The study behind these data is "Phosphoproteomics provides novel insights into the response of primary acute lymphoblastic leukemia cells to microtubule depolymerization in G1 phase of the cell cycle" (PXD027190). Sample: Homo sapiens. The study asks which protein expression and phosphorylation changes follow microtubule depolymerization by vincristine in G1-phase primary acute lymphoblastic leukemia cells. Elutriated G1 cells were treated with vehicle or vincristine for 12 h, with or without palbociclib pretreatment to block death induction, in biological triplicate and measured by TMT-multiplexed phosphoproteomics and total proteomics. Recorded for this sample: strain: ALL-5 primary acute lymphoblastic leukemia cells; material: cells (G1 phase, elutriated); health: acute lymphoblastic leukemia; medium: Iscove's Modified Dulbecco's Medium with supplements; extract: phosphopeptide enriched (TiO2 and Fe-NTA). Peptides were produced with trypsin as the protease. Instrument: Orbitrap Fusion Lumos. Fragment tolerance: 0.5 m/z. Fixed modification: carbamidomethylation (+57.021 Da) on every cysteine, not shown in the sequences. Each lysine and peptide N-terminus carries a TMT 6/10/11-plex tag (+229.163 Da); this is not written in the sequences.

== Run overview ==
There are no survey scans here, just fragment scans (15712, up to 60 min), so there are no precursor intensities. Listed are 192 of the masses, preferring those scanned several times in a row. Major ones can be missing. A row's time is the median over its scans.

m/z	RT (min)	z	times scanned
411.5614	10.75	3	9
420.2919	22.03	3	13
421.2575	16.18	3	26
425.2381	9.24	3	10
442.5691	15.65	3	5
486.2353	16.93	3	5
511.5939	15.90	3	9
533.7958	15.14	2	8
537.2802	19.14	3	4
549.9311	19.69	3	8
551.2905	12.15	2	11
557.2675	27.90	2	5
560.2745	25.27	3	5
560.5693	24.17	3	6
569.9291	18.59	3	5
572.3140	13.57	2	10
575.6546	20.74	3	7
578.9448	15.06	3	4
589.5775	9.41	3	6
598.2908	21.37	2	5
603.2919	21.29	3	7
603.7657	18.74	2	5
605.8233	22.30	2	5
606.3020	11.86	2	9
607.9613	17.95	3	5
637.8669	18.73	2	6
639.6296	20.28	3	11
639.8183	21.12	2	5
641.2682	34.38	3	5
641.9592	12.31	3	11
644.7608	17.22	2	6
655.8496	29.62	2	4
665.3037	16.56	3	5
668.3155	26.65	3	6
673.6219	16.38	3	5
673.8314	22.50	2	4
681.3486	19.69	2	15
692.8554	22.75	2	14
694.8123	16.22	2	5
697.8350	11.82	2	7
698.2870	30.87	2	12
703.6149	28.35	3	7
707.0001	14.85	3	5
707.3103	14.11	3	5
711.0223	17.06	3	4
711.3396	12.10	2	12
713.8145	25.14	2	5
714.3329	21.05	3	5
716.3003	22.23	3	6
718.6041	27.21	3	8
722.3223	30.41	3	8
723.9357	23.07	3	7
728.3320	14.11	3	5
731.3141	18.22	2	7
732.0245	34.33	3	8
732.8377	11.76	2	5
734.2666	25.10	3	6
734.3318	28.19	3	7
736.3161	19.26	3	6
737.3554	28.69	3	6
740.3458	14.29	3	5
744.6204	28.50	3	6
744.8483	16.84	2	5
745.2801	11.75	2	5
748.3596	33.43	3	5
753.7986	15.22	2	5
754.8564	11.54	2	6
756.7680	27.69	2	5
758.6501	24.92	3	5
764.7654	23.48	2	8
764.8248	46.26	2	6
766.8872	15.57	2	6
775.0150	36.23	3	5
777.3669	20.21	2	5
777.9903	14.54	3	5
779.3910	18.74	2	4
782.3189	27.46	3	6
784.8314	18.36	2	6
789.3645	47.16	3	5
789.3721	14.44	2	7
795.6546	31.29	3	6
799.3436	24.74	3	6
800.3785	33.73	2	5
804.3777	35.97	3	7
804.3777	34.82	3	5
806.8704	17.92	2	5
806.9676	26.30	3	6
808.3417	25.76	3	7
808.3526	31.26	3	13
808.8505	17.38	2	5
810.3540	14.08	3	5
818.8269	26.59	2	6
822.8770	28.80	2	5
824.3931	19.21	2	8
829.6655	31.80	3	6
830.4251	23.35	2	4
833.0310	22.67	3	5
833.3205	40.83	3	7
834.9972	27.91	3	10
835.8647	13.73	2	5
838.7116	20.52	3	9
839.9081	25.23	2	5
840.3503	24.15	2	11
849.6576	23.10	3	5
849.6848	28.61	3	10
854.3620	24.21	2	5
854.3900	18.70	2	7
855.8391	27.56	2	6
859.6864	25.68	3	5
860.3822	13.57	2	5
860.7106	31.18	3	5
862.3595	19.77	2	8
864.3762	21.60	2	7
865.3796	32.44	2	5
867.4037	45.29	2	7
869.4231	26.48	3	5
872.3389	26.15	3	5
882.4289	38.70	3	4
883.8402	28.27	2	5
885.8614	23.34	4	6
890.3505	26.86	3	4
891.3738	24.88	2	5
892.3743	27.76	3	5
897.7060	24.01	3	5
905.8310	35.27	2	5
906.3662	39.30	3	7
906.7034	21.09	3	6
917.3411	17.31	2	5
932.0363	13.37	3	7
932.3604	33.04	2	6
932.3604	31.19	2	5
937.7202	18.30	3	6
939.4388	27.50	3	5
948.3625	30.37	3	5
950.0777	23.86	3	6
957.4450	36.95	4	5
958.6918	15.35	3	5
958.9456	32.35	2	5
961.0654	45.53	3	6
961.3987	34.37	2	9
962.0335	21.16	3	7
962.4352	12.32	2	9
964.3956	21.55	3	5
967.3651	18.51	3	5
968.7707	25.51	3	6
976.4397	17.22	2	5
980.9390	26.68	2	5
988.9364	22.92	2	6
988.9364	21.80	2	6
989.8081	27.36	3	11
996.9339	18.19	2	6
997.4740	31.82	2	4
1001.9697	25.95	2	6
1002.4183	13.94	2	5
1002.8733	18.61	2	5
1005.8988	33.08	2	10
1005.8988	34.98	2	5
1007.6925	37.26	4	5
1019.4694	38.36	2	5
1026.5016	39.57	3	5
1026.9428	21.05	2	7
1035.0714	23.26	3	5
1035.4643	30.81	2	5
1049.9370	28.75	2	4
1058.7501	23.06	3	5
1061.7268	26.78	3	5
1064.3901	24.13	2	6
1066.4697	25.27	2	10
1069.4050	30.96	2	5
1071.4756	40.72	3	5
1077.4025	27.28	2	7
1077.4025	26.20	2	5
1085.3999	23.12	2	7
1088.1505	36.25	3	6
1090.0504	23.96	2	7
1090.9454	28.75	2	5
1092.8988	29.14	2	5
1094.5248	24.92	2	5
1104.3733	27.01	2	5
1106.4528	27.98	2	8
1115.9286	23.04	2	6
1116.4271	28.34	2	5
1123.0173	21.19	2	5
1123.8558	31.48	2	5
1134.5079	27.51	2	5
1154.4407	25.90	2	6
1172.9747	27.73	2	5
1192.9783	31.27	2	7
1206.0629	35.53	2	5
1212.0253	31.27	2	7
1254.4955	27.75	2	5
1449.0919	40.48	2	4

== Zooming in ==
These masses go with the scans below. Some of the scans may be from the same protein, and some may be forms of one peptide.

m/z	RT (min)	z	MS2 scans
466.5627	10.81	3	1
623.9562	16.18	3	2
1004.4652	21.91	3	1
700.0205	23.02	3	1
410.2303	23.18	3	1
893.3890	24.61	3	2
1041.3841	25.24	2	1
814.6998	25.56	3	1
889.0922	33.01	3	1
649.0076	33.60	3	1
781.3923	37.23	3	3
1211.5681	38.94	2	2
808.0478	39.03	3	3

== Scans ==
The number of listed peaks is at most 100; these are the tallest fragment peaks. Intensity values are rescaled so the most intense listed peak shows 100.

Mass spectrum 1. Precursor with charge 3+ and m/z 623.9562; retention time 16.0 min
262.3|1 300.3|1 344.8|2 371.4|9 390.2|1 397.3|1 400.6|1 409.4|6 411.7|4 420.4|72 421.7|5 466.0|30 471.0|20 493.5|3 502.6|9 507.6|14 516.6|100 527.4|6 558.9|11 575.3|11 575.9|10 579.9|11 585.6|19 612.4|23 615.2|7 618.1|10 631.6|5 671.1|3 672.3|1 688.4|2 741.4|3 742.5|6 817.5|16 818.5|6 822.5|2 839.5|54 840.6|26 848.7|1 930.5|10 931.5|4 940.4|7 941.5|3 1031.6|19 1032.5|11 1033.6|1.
Suggested sequence: EGSQGELTPANS(ph)QSR
Match probability: 90%
Other possibilities: EGSQGELTPANSQS(ph)R [5%]
Peak annotations, taking the likeliest candidate:
y7-H3PO4++: 371.4
y3+: 390.2
y7++: 420.4
b7++: 466.0
y8++: 471.0
b8++: 516.6
y9++: 527.4
precursor-H2O+++: 618.1
b5+: 688.4
y6+: 742.5
b6+: 817.5
b6+ isotope: 818.5
y7+: 839.5
y7+ isotope: 840.6
b7+: 930.5
b7+ isotope: 931.5
y8+: 940.4
y8+ isotope: 941.5
b8+: 1031.6
b8+ isotope: 1032.5

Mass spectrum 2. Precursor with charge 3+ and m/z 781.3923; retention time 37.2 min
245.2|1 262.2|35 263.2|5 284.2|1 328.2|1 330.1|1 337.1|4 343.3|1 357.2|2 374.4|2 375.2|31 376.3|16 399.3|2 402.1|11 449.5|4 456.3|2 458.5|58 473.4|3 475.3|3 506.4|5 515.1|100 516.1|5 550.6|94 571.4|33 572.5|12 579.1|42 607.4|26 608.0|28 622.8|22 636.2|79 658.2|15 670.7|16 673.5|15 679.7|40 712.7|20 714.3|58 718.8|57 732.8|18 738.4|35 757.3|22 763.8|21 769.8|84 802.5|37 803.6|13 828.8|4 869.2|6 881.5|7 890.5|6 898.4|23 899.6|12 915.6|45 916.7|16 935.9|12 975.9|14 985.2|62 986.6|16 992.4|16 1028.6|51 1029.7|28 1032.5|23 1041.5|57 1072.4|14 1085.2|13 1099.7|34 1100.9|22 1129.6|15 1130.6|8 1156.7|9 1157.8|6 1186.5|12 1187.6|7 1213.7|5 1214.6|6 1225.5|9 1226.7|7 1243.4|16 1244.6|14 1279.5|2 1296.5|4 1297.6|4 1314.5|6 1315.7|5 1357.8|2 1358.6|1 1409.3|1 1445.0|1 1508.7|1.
Suggested sequence: SGSIVELIAGGGSSCS(ph)PVLSR
Match probability: 99%
Other possibilities: none
Peak annotations:
y2+: 262.2
y3+: 375.2
b7++: 458.5
b8++: 515.1
b9++: 550.6
y5+: 571.4
y5+ isotope: 572.5
b10++: 579.1
b11++: 607.4
b12++: 636.2
y13++: 658.2
b5+: 673.5
b13++: 679.7
y14++: 714.3
y6+: 738.4
b6+: 802.5
b6+ isotope: 803.6
y7-NH3+: 881.5
y7+: 898.4
b7+: 915.6
b7+ isotope: 916.7
b18-H3PO4++ or y19-H3PO4++: 935.9
y19++: 985.2
b19-H3PO4++: 992.4
b8+: 1028.6
b8+ isotope: 1029.7
b19++: 1041.5
y9+: 1072.4
b9+: 1099.7
b9+ isotope: 1100.9
y10+: 1129.6
y10+ isotope: 1130.6
b10+: 1156.7
b10+ isotope: 1157.8
y11+: 1186.5
y11+ isotope: 1187.6
b11+: 1213.7
y12+: 1243.4
y12+ isotope: 1244.6
y13-H2O+: 1296.5
y13-H2O+ isotope: 1297.6
y13+: 1314.5
b13+: 1357.8

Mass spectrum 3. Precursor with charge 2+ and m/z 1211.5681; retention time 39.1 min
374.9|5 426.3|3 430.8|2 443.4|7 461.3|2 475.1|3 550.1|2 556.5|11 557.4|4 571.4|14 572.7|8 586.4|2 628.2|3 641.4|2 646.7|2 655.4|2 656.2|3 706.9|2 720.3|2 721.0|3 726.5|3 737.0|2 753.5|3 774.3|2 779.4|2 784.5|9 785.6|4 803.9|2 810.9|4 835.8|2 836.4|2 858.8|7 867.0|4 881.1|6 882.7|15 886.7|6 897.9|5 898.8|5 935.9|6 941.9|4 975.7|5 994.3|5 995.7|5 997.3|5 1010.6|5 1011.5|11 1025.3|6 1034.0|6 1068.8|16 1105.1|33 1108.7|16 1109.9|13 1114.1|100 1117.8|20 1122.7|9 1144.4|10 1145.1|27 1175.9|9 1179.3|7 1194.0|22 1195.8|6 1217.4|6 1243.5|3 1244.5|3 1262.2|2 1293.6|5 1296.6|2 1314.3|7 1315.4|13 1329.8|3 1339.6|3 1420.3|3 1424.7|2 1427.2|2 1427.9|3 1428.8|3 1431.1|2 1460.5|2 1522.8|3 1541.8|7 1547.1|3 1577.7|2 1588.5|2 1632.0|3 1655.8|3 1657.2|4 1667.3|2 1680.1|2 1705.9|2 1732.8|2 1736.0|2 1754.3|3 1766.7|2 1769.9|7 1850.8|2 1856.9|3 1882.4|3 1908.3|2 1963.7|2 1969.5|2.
Compared with scan 2, this peptide measures about 79.97 Da heavier. Recurring here: scan 2's y5+ and y12+. Shifted by that mass: scan 2's b5+ to 753.5, b6+ to 882.7, b7+ to 995.7, b8+ to 1108.7, b11+ to 1293.6.
Suggested sequence: SGS(ph)IVELIAGGGSSCS(ph)PVLSR
Match probability: 50%
Other possibilities: S(ph)GSIVELIAGGGSSCS(ph)PVLSR [40%]
Peak annotations, taking the likeliest candidate:
b3-H3PO4+: 443.4
b4-H3PO4+ or y10-H2O++: 556.5
y5+: 571.4
b5-H3PO4+: 655.4
y6-H2O+: 720.3
b5+: 753.5
b6-H3PO4+: 784.5
b6-H3PO4+ isotope: 785.6
b6+: 882.7
b7+: 995.7
b8-H3PO4+: 1010.6
b8+: 1108.7
b11-H3PO4+: 1195.8
y12+: 1243.5
b11+: 1293.6
y14-H3PO4+: 1329.8
b13-H3PO4+: 1339.6
y15-H2O+: 1522.8
b17-H3PO4+: 1850.8

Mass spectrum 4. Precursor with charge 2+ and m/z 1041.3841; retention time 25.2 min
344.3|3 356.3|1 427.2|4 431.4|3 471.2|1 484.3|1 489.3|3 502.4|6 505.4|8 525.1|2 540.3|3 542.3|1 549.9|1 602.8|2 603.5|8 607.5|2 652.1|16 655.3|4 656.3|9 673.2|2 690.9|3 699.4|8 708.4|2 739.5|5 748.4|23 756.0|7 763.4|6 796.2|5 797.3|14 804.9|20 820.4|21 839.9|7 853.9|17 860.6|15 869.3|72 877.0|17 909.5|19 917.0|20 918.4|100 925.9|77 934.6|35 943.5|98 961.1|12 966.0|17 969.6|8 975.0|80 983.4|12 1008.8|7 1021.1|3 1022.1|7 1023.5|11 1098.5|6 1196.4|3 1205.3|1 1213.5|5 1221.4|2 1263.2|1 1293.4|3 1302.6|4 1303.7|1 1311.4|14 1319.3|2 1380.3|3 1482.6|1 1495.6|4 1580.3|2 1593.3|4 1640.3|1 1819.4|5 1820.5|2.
Suggested sequence: NSATCHS(ph)EDS(ph)DLEID
Match probability: 98%
Other possibilities: none
Peak annotations:
b1+: 344.3
b2+: 431.4
b3-H2O+: 484.3
y4+: 489.3
b3+: 502.4
b4+: 603.5
b9-H3PO4++: 607.5
b9++: 656.3
y6-H3PO4+: 673.2
b10-H3PO4++: 690.9
b11-H3PO4++: 748.4
b5+: 763.4
b11++: 797.3
b12-H3PO4++: 804.9
b12++: 853.9
b13-H3PO4++: 869.3
b13-H2O++: 909.5
b13++: 918.4
b14-H3PO4++: 925.9
b14-H2O++: 966.0
b7-H3PO4+: 969.6
b14++: 975.0
b8-H3PO4+: 1098.5
b8+: 1196.4
b9-H3PO4+: 1213.5
y10-H3PO4+: 1221.4
b9-H2O+: 1293.4
b9+: 1311.4
b10-H3PO4+: 1380.3
y12-H3PO4+: 1482.6
b11-H3PO4+: 1495.6
b11+: 1593.3

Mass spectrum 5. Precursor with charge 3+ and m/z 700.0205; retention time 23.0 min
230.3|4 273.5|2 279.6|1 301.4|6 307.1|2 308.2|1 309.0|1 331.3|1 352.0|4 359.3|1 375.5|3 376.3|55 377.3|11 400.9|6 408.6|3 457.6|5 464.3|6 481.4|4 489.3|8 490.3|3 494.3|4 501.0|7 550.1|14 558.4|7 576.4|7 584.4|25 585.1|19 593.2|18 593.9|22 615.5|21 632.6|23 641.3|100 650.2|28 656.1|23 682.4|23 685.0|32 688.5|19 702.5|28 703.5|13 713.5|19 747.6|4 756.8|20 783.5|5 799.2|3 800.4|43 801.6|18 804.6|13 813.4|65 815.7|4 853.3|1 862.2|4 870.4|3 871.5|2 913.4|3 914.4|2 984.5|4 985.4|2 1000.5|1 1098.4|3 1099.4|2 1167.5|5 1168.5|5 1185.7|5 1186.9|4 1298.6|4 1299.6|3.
Suggested sequence: TYTSTSNNSISGS(ph)LK
Match probability: 98%
Other possibilities: none
Peak annotations:
b1+: 331.3
y5-H3PO4++: 352.0
y1+: 376.3
y1+ isotope: 377.3
y5++: 400.9
y2+: 489.3
y2+ isotope: 490.3
b2+: 494.3
y7++: 501.0
b8++: 550.1
y3-H3PO4+: 558.4
b9-H2O++: 584.4
b9++: 593.2
b10-H2O++: 641.3
b4+: 682.4
y5-H3PO4+: 702.5
y5-H3PO4+ isotope: 703.5
b13-H3PO4++: 756.8
y5+: 800.4
y5+ isotope: 801.6
b14-H3PO4++: 813.4
y6-H3PO4+: 815.7
b6+: 870.4
y6+: 913.4
y6+ isotope: 914.4
b7+: 984.5
b7+ isotope: 985.4
y7+: 1000.5
b8+: 1098.4
b8+ isotope: 1099.4
b9-H2O+: 1167.5
b9+: 1185.7

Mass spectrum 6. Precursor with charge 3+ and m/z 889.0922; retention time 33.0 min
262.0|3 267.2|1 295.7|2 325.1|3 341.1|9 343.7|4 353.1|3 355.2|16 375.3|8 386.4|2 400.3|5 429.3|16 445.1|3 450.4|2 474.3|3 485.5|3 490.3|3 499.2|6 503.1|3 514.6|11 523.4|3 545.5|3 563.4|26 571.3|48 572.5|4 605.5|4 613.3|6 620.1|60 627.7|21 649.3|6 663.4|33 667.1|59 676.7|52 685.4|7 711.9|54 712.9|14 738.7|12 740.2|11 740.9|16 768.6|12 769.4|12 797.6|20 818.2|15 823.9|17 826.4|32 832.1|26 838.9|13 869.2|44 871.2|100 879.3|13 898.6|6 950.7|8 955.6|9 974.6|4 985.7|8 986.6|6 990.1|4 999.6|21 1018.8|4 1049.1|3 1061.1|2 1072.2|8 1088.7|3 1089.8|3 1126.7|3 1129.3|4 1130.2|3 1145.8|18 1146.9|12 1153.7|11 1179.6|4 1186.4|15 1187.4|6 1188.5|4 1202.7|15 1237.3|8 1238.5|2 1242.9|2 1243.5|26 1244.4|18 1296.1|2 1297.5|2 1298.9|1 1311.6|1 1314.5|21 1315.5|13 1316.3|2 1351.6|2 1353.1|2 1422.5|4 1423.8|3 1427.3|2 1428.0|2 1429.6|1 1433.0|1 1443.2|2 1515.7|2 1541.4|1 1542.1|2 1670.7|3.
Suggested sequence: S(ph)RSGSIVELIAGGGSS(ph)CSPVLSR
Match probability: 35%
Other possibilities: SRS(ph)GSIVELIAGGGSS(ph)CSPVLSR [20%]; SRSGS(ph)IVELIAGGGSS(ph)CSPVLSR [15%]; S(ph)RSGSIVELIAGGGS(ph)SCSPVLSR [10%]
Peak annotations, taking the likeliest candidate:
y2+: 262.0
b5-H3PO4++: 343.7
y3+: 375.3
b6-H3PO4++: 400.3
y4+: 474.3
b8++: 563.4
y5+: 571.3
y5+ isotope: 572.5
y12-H2O++: 613.3
b9++: 620.1
b10-H3PO4++: 627.7
b10++: 676.7
b11++: 711.9
b12++: 740.9
b13++: 769.4
b14++: 797.6
y16-H2O++: 826.4
b15-H2O++: 832.1
b6-H2O+: 879.3
b7-H3PO4+: 898.6
b17-H3PO4++: 955.6
y10+: 1129.3
y10+ isotope: 1130.2
b21-H3PO4++: 1153.7
y11+: 1186.4
y11+ isotope: 1187.4
b21++: 1202.7
y12+: 1243.5
y12+ isotope: 1244.4
y13-NH3+: 1297.5
y13+: 1314.5
y13+ isotope: 1315.5
b10+: 1351.6
y17-H3PO4+: 1670.7

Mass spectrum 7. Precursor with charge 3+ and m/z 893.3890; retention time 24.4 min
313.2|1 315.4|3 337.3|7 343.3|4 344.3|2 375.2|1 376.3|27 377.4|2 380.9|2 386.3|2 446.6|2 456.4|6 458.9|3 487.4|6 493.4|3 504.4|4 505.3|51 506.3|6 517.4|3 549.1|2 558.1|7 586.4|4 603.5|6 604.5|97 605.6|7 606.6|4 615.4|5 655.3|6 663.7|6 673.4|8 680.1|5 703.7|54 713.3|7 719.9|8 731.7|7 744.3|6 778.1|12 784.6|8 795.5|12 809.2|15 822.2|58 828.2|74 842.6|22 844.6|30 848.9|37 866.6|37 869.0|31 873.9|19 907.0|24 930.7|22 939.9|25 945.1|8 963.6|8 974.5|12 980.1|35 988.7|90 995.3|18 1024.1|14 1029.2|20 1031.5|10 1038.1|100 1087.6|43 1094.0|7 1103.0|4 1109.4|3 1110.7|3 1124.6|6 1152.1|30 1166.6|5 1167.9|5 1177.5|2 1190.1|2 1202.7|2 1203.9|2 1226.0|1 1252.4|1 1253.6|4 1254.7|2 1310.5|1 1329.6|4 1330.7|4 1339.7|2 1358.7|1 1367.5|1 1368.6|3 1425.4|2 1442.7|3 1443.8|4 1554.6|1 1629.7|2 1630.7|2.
Suggested sequence: RTADSS(ph)SS(ph)EDEEEYVVEK
Match probability: 25%
Other possibilities: RTADSSS(ph)S(ph)EDEEEYVVEK [20%]; RTADSS(ph)S(ph)SEDEEEYVVEK [15%]; RTADS(ph)SSS(ph)EDEEEYVVEK [10%]
Peak annotations, taking the likeliest candidate:
b4++: 337.3
y1+: 376.3
y1+ isotope: 377.4
b1+: 386.3
b7-H3PO4++: 458.9
y2+: 505.3
y2+ isotope: 506.3
y3-H2O+: 586.4
y3+: 604.5
y3+ isotope: 605.6
b4+: 673.4
y4+: 703.7
b10++: 713.3
b11++: 778.1
b12++: 842.6
y5+: 866.6
b13++: 907.0
b14-H3PO4++: 939.9
b14++: 988.7
b15-H2O++ or b15-NH3++: 1029.2
b15++: 1038.1
b16++: 1087.6
b17-H3PO4++: 1103.0
y7+: 1124.6
b17++: 1152.1
y8+: 1253.6
y8+ isotope: 1254.7
b9+: 1310.5
y9+: 1368.6
b10+: 1425.4
b11+: 1554.6

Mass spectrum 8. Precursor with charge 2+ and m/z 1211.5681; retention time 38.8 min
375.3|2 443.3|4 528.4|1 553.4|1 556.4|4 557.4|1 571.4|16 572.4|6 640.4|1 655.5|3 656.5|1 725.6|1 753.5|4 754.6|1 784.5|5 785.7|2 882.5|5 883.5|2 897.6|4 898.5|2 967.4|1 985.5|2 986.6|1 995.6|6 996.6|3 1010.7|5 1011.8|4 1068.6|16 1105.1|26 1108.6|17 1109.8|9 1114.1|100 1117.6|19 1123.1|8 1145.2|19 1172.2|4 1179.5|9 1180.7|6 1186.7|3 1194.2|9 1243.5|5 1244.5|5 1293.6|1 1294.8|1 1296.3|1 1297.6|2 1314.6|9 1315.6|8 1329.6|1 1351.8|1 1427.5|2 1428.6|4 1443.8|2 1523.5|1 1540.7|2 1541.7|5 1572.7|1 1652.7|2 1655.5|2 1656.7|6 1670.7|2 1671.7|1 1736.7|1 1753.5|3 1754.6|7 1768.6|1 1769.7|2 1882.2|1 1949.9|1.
Against scan 2, the neutral mass is about 79.97 Da heavier. Recurring here: that scan's y3+, y5+, y11+, y12+ and y13+. Moved by the same mass: scan 2's b5+ to 753.5, b6+ to 882.5, b7+ to 995.6, b8+ to 1108.6, b9+ to 1179.5.
Suggested sequence: SGS(ph)IVELIAGGGSSCS(ph)PVLSR
Match probability: 60%
Other possibilities: S(ph)GSIVELIAGGGSSCS(ph)PVLSR [35%]
Peak annotations, taking the likeliest candidate:
y3+: 375.3
b3-H3PO4+: 443.3
b4-H3PO4+: 556.4
b4-H3PO4+ isotope: 557.4
y5+: 571.4
y5+ isotope: 572.4
y6-H3PO4+: 640.4
b5-H3PO4+: 655.5
b5-H3PO4+ isotope: 656.5
b5+: 753.5
b5+ isotope: 754.6
b6-H3PO4+: 784.5
b6-H3PO4+ isotope: 785.7
b6+: 882.5
b6+ isotope: 883.5
b7-H3PO4+: 897.6
y8+: 985.5
y8+ isotope: 986.6
b7+: 995.6
b7+ isotope: 996.6
b8-H3PO4+: 1010.7
b8+: 1108.6
b8+ isotope: 1109.8
b9+: 1179.5
b9+ isotope: 1180.7
y11+: 1186.7
y12+: 1243.5
y13-NH3+: 1297.6
y13+: 1314.6
y13+ isotope: 1315.6
y14-H3PO4+: 1329.6
y14+: 1427.5
y15+: 1540.7
y16-NH3+: 1652.7
b18-H3PO4+: 1949.9

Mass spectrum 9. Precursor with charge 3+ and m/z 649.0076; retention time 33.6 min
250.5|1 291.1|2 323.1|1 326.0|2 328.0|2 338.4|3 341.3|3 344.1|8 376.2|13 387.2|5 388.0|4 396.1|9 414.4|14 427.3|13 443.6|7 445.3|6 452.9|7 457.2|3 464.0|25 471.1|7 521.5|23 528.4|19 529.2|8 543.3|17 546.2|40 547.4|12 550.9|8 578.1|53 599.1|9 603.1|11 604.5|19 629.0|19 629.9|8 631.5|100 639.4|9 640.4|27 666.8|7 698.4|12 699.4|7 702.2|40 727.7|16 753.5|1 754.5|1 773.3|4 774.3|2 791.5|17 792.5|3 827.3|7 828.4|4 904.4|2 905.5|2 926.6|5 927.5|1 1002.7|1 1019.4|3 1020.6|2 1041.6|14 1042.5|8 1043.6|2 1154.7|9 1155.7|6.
Suggested sequence: GNPTVEVDLFTS(ph)K
Match probability: 98%
Other possibilities: none
Peak annotations:
y1+: 376.2
y4++: 396.1
b6++: 414.4
y2-H3PO4+: 445.3
y5++: 452.9
b7++: 464.0
b8++: 521.5
y2+: 543.3
y7-H2O++: 550.9
b9++: 578.1
b5+: 698.4
b5+ isotope: 699.4
b11++: 702.2
y4+: 791.5
y4+ isotope: 792.5
b6+: 827.3
b6+ isotope: 828.4
y5+: 904.4
y5+ isotope: 905.5
b7+: 926.6
b7+ isotope: 927.5
y6+: 1019.4
y7-H3PO4+: 1020.6
b8+: 1041.6
b8+ isotope: 1042.5
b9+: 1154.7
b9+ isotope: 1155.7

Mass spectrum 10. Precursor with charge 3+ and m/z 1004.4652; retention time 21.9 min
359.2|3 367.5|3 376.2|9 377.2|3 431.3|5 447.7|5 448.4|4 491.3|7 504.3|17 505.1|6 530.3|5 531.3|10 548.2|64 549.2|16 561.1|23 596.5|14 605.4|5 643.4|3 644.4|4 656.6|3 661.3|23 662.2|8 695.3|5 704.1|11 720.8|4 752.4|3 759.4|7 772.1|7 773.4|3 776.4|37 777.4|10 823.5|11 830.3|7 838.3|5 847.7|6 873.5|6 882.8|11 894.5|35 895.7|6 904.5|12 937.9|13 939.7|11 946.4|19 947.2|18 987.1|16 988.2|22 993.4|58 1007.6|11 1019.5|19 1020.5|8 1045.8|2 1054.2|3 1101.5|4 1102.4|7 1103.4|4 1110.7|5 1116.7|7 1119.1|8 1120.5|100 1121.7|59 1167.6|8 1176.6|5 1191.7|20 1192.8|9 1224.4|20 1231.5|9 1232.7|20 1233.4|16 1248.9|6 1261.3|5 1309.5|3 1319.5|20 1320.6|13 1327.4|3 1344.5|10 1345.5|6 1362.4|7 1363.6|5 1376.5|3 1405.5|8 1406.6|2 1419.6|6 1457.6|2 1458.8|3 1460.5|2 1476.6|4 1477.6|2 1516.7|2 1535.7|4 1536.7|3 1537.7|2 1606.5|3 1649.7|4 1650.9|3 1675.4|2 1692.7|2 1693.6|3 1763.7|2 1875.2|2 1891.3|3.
Suggested sequence: SNSSM(ox)AALIAQSENNQTDQDLGDNSR
Match probability: 99%
Other possibilities: none
Peak annotations:
y3-NH3+: 359.2
y3+: 376.2
y3+ isotope: 377.2
b2+: 431.3
y4+: 491.3
b8++: 504.3
y5-H2O+: 530.3
y5-NH3+: 531.3
y5+: 548.2
y5+ isotope: 549.2
y10++ or b9++: 561.1
b10++: 596.5
b4+: 605.4
y6-H2O+: 643.4
y6-NH3+: 644.4
y6+: 661.3
y6+ isotope: 662.2
b12++: 704.1
b5+: 752.4
y7+: 776.4
y7+ isotope: 777.4
b6+: 823.5
b15-H2O++: 873.5
b15++: 882.8
b7+: 894.5
b7+ isotope: 895.7
y8+: 904.5
y17++ or b16++: 946.4
b17-H2O++: 988.2
b8+: 1007.6
y9+: 1019.5
y9+ isotope: 1020.5
y10+: 1120.5
y10+ isotope: 1121.7
b10+: 1191.7
b10+ isotope: 1192.8
b21++: 1232.7
b22++: 1261.3
y13+: 1476.6
y13+ isotope: 1477.6
b13+: 1535.7
b13+ isotope: 1536.7
b14+: 1649.7
b14+ isotope: 1650.9
y15+: 1692.7

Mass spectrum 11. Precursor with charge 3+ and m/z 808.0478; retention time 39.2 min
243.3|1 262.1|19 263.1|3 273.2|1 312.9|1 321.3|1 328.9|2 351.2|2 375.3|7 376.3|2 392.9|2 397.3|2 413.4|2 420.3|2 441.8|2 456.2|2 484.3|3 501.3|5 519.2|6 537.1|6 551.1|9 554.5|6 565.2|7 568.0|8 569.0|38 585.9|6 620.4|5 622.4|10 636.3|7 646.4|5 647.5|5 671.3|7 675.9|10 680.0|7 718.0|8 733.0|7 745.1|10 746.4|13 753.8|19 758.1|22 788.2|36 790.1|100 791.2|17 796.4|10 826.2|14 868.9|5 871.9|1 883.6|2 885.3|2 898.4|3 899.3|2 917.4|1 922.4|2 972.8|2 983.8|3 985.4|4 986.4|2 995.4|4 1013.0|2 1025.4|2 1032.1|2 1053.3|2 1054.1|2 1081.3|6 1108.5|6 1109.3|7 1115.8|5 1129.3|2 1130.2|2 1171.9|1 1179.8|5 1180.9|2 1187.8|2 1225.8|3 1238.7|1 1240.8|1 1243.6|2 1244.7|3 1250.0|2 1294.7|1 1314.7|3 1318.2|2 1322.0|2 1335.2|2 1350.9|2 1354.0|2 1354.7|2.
Relative to scan 2, the neutral mass is about 79.97 Da heavier. The peaks in common include that scan's y2+, y3+, y7+, y12+ and y13+. Moved by the same mass, divided by the ion's charge: that scan's b7+ to 995.4, b8+ to 1108.5, b9+ to 1179.8, b11++ to 647.5, b12++ to 675.9.
Suggested sequence: S(ph)GSIVELIAGGGSSCS(ph)PVLSR
Match probability: 55%
Other possibilities: SGS(ph)IVELIAGGGSSCS(ph)PVLSR [35%]
Peak annotations, taking the likeliest candidate:
y2+: 262.1
y3+: 375.3
y3+ isotope: 376.3
y10++: 565.2
y12++: 622.4
b4-H2O+: 636.3
b11++: 647.5
b12++: 675.9
y7+: 898.4
y7+ isotope: 899.3
y8+: 985.4
y8+ isotope: 986.4
b7+: 995.4
b19-H3PO4++: 1032.1
b8+: 1108.5
b9+: 1179.8
b9+ isotope: 1180.9
y12+: 1243.6
y13+: 1314.7

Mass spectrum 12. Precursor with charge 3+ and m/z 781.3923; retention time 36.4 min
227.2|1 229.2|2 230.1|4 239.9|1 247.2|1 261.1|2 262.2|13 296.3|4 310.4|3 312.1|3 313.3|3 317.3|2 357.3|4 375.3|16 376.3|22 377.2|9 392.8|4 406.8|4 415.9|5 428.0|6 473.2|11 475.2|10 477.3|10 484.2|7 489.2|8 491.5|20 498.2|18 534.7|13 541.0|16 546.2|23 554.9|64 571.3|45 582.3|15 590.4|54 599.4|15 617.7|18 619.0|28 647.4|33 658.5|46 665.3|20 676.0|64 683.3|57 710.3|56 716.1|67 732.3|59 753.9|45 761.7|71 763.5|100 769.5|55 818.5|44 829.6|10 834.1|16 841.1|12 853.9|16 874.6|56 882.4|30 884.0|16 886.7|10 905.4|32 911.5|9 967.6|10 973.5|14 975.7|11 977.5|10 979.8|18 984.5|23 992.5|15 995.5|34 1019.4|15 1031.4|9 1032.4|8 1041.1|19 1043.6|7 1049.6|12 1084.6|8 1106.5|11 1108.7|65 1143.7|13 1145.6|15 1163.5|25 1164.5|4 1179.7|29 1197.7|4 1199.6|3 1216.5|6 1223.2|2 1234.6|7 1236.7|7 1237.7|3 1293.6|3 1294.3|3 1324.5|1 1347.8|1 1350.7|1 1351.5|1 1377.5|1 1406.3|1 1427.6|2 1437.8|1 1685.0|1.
The same precursor as scan 2. A modification may sit on another residue here, which would move the fragments between the two sites. Shared peaks include that scan's b19++, y2+, y3+ and y5+.
Suggested sequence: S(ph)GSIVELIAGGGSSCSPVLSR
Match probability: 50%
Other possibilities: SGS(ph)IVELIAGGGSSCSPVLSR [50%]
Peak annotations, taking the likeliest candidate:
y2+: 262.2
y3-H2O+: 357.3
y3+: 375.3
b6-H3PO4++: 392.8
b8++: 554.9
y5+: 571.3
y12++: 582.3
b9++: 590.4
y13++: 617.7
b10++: 619.0
b11++: 647.4
y6+: 658.5
y14-H2O++: 665.3
b12++: 676.0
b14-H2O++: 753.9
y7+: 818.5
b15-H2O++: 834.1
b6+: 882.4
b16++: 886.7
y8+: 905.4
a7+: 967.6
y20++: 973.5
b18-H2O++: 975.7
b7-H2O+: 977.5
b18++: 984.5
y9+: 992.5
b7+: 995.5
b19++: 1041.1
y10+: 1049.6
b20++: 1084.6
y11+: 1106.5
b8+: 1108.7
y12+: 1163.5
y12+ isotope: 1164.5
b9+: 1179.7
y13-H2O+: 1216.5
y13+: 1234.6
b10+: 1236.7
b10+ isotope: 1237.7
b11+: 1293.6
y14+: 1347.8
b12+: 1350.7
b13+: 1437.8

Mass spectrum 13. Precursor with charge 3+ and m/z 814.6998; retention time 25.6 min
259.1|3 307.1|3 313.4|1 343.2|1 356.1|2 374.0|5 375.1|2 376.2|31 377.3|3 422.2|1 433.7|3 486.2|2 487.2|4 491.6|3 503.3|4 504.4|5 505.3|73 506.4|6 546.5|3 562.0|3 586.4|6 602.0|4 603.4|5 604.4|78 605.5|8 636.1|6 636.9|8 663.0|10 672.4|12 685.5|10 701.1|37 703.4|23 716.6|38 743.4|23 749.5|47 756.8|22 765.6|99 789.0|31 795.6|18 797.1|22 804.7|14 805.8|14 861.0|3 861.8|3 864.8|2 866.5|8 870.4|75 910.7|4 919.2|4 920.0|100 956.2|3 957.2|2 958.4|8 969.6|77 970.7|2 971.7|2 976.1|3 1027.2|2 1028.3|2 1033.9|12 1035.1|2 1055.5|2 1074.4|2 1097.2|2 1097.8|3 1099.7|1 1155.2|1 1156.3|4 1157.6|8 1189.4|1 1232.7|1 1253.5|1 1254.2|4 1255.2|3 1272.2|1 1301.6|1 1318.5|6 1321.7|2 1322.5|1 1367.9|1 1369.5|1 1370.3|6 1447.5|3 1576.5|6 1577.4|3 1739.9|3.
Suggested sequence: TADS(ph)SSSEDEEEYVVEK
Match probability: 90%
Other possibilities: T(ph)ADSSSSEDEEEYVVEK [5%]
Peak annotations, taking the likeliest candidate:
y1+: 376.2
y1+ isotope: 377.3
y5++: 433.7
y2-H2O+: 487.2
y2+: 505.3
y2+ isotope: 506.4
b9-H3PO4++: 546.5
y3+: 604.4
y3+ isotope: 605.5
y4+: 703.4
a5+: 743.4
y10++: 749.5
b12++: 789.0
y5+: 866.5
b13++: 870.4
b14++: 920.0
b15++: 969.6
b16++: 1033.9
b8+: 1074.4
b9+: 1189.4
b10+: 1318.5
b11+: 1447.5
b12+: 1576.5
b12+ isotope: 1577.4

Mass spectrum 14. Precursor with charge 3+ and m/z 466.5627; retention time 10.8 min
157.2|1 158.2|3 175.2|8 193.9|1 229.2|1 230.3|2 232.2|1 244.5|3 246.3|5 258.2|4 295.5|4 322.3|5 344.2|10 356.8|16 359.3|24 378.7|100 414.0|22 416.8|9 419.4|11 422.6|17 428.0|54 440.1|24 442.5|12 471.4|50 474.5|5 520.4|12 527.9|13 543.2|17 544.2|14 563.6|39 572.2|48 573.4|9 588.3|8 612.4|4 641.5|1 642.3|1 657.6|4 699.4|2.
Suggested sequence: REQS(ph)NDIAR
Match probability: 99%
Other possibilities: none
Peak annotations:
y1-NH3+: 158.2
y1+: 175.2
y2+: 246.3
b2++: 258.2
b3++: 322.3
b4-H3PO4++: 356.8
y3+: 359.3
b5-H3PO4++: 414.0
y7++: 442.5
b6-H3PO4++: 471.4
y4+: 474.5
b6++: 520.4
b7-H3PO4++: 527.9
b8-H3PO4++: 563.6
y5+: 588.3
b8++: 612.4

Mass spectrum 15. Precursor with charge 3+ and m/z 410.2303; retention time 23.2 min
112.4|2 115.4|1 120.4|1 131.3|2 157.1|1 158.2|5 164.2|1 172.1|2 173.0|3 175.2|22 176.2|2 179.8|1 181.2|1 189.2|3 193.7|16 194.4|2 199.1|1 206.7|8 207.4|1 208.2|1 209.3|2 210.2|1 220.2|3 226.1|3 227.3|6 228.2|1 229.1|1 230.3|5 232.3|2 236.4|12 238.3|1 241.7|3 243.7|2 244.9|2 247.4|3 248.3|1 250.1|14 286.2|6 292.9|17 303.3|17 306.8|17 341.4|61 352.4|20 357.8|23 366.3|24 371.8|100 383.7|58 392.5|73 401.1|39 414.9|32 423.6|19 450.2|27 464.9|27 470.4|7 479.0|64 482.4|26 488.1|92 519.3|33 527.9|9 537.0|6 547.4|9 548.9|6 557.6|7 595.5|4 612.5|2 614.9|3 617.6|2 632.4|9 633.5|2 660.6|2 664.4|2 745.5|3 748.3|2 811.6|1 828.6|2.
Suggested sequence: RLLS(ph)FQR
Match probability: 95%
Other possibilities: none
Peak annotations:
y1-NH3+: 158.2
y1+: 175.2
b1++: 193.7
b2++: 250.1
y2-NH3+: 286.2
y2+: 303.3
b3++: 306.8
b4-H3PO4++: 341.4
b5-H3PO4++: 414.9
y3+: 450.2
b6-H3PO4++: 479.0
b2-NH3+: 482.4
b6++: 527.9
b3-NH3+: 595.5
b3+: 612.5
y5-H3PO4+: 632.4
y5-H3PO4+ isotope: 633.5
y6-H3PO4+: 745.5
b5-H3PO4+: 828.6

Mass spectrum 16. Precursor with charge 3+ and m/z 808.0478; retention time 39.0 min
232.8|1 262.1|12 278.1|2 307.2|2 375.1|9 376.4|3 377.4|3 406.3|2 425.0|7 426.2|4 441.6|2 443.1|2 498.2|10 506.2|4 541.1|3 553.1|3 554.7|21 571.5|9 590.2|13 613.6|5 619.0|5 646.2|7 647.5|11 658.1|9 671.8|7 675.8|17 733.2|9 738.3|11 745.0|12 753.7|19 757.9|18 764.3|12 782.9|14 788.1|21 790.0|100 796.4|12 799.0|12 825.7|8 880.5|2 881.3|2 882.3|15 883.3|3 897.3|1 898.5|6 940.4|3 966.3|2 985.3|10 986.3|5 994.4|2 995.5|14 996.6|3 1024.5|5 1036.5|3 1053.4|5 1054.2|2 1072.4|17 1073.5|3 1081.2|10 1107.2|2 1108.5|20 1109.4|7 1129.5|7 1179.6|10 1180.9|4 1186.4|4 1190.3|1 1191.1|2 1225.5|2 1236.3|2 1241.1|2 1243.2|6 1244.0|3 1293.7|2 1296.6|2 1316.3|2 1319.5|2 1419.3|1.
Compared with scan 2, the neutral mass is about 79.97 Da heavier. Recurring here: that scan's y3+, y5+, y6+, y7+, y9+, y10+, y11+ and y13++. Moved by the same mass, divided by the ion's charge: that scan's b6+ to 882.3, b7+ to 995.5, b7++ to 498.2, b8+ to 1108.5, b8++ to 554.7.
Suggested sequence: S(ph)GSIVELIAGGGSSCS(ph)PVLSR
Match probability: 80%
Other possibilities: SGS(ph)IVELIAGGGSSCS(ph)PVLSR [15%]
Peak annotations, taking the likeliest candidate:
y2+: 262.1
y3+: 375.1
a2+: 426.2
b7++: 498.2
b3+: 541.1
b8++: 554.7
y5+: 571.5
b9++: 590.2
b10++: 619.0
b11++: 647.5
y13++: 658.1
b12++: 675.8
y6+: 738.3
b14-H2O++: 753.7
b6+: 882.3
b6+ isotope: 883.3
y7+: 898.5
y8+: 985.3
y8+ isotope: 986.3
b7+: 995.5
b7+ isotope: 996.6
b18++: 1024.5
y9+: 1072.4
y9+ isotope: 1073.5
b19++: 1081.2
b8+: 1108.5
b8+ isotope: 1109.4
y10+: 1129.5
b9+: 1179.6
y11+: 1186.4
y12-H2O+: 1225.5

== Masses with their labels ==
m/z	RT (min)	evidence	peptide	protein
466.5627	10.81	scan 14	REQS(ph)NDIAR	CBX5
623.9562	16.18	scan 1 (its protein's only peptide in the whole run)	EGSQGELTPANS(ph)QSR (site uncertain)	GPS1 (rests on one peptide)
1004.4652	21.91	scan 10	SNSSM(ox)AALIAQSENNQTDQDLGDNSR	MLLT10
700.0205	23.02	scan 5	TYTSTSNNSISGS(ph)LK	MLLT10
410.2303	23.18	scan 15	RLLS(ph)FQR	PDE7A (or a close relative)
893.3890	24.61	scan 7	RTADSS(ph)SS(ph)EDEEEYVVEK (only a guess)	CBX5, if the peptide is right
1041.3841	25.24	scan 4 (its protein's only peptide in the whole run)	NSATCHS(ph)EDS(ph)DLEID	PDCL (rests on one peptide)
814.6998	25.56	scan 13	TADS(ph)SSSEDEEEYVVEK (site uncertain)	CBX5
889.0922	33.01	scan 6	S(ph)RSGSIVELIAGGGSS(ph)CSPVLSR (only a guess)	HTT, if the peptide is right
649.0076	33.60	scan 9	GNPTVEVDLFTS(ph)K	ENO1
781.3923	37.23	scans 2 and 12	SGSIVELIAGGGSSCS(ph)PVLSR	HTT
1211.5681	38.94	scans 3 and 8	SGS(ph)IVELIAGGGSSCS(ph)PVLSR (site uncertain)	HTT
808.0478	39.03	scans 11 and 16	S(ph)GSIVELIAGGGSSCS(ph)PVLSR (site uncertain)	HTT

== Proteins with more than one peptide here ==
- Scans 5 and 10: 2 peptides of Protein AF-10 (MLLT10, P55197). These scans cover residues 266-280 and 647-672 of its 1068 residues.
- Scans 13 and 14: 2 peptides of Chromobox protein homolog 5 (CBX5, P45973). These scans cover residues 8-24 and 107-115 of its 191 residues. Scan 7 may belong here too.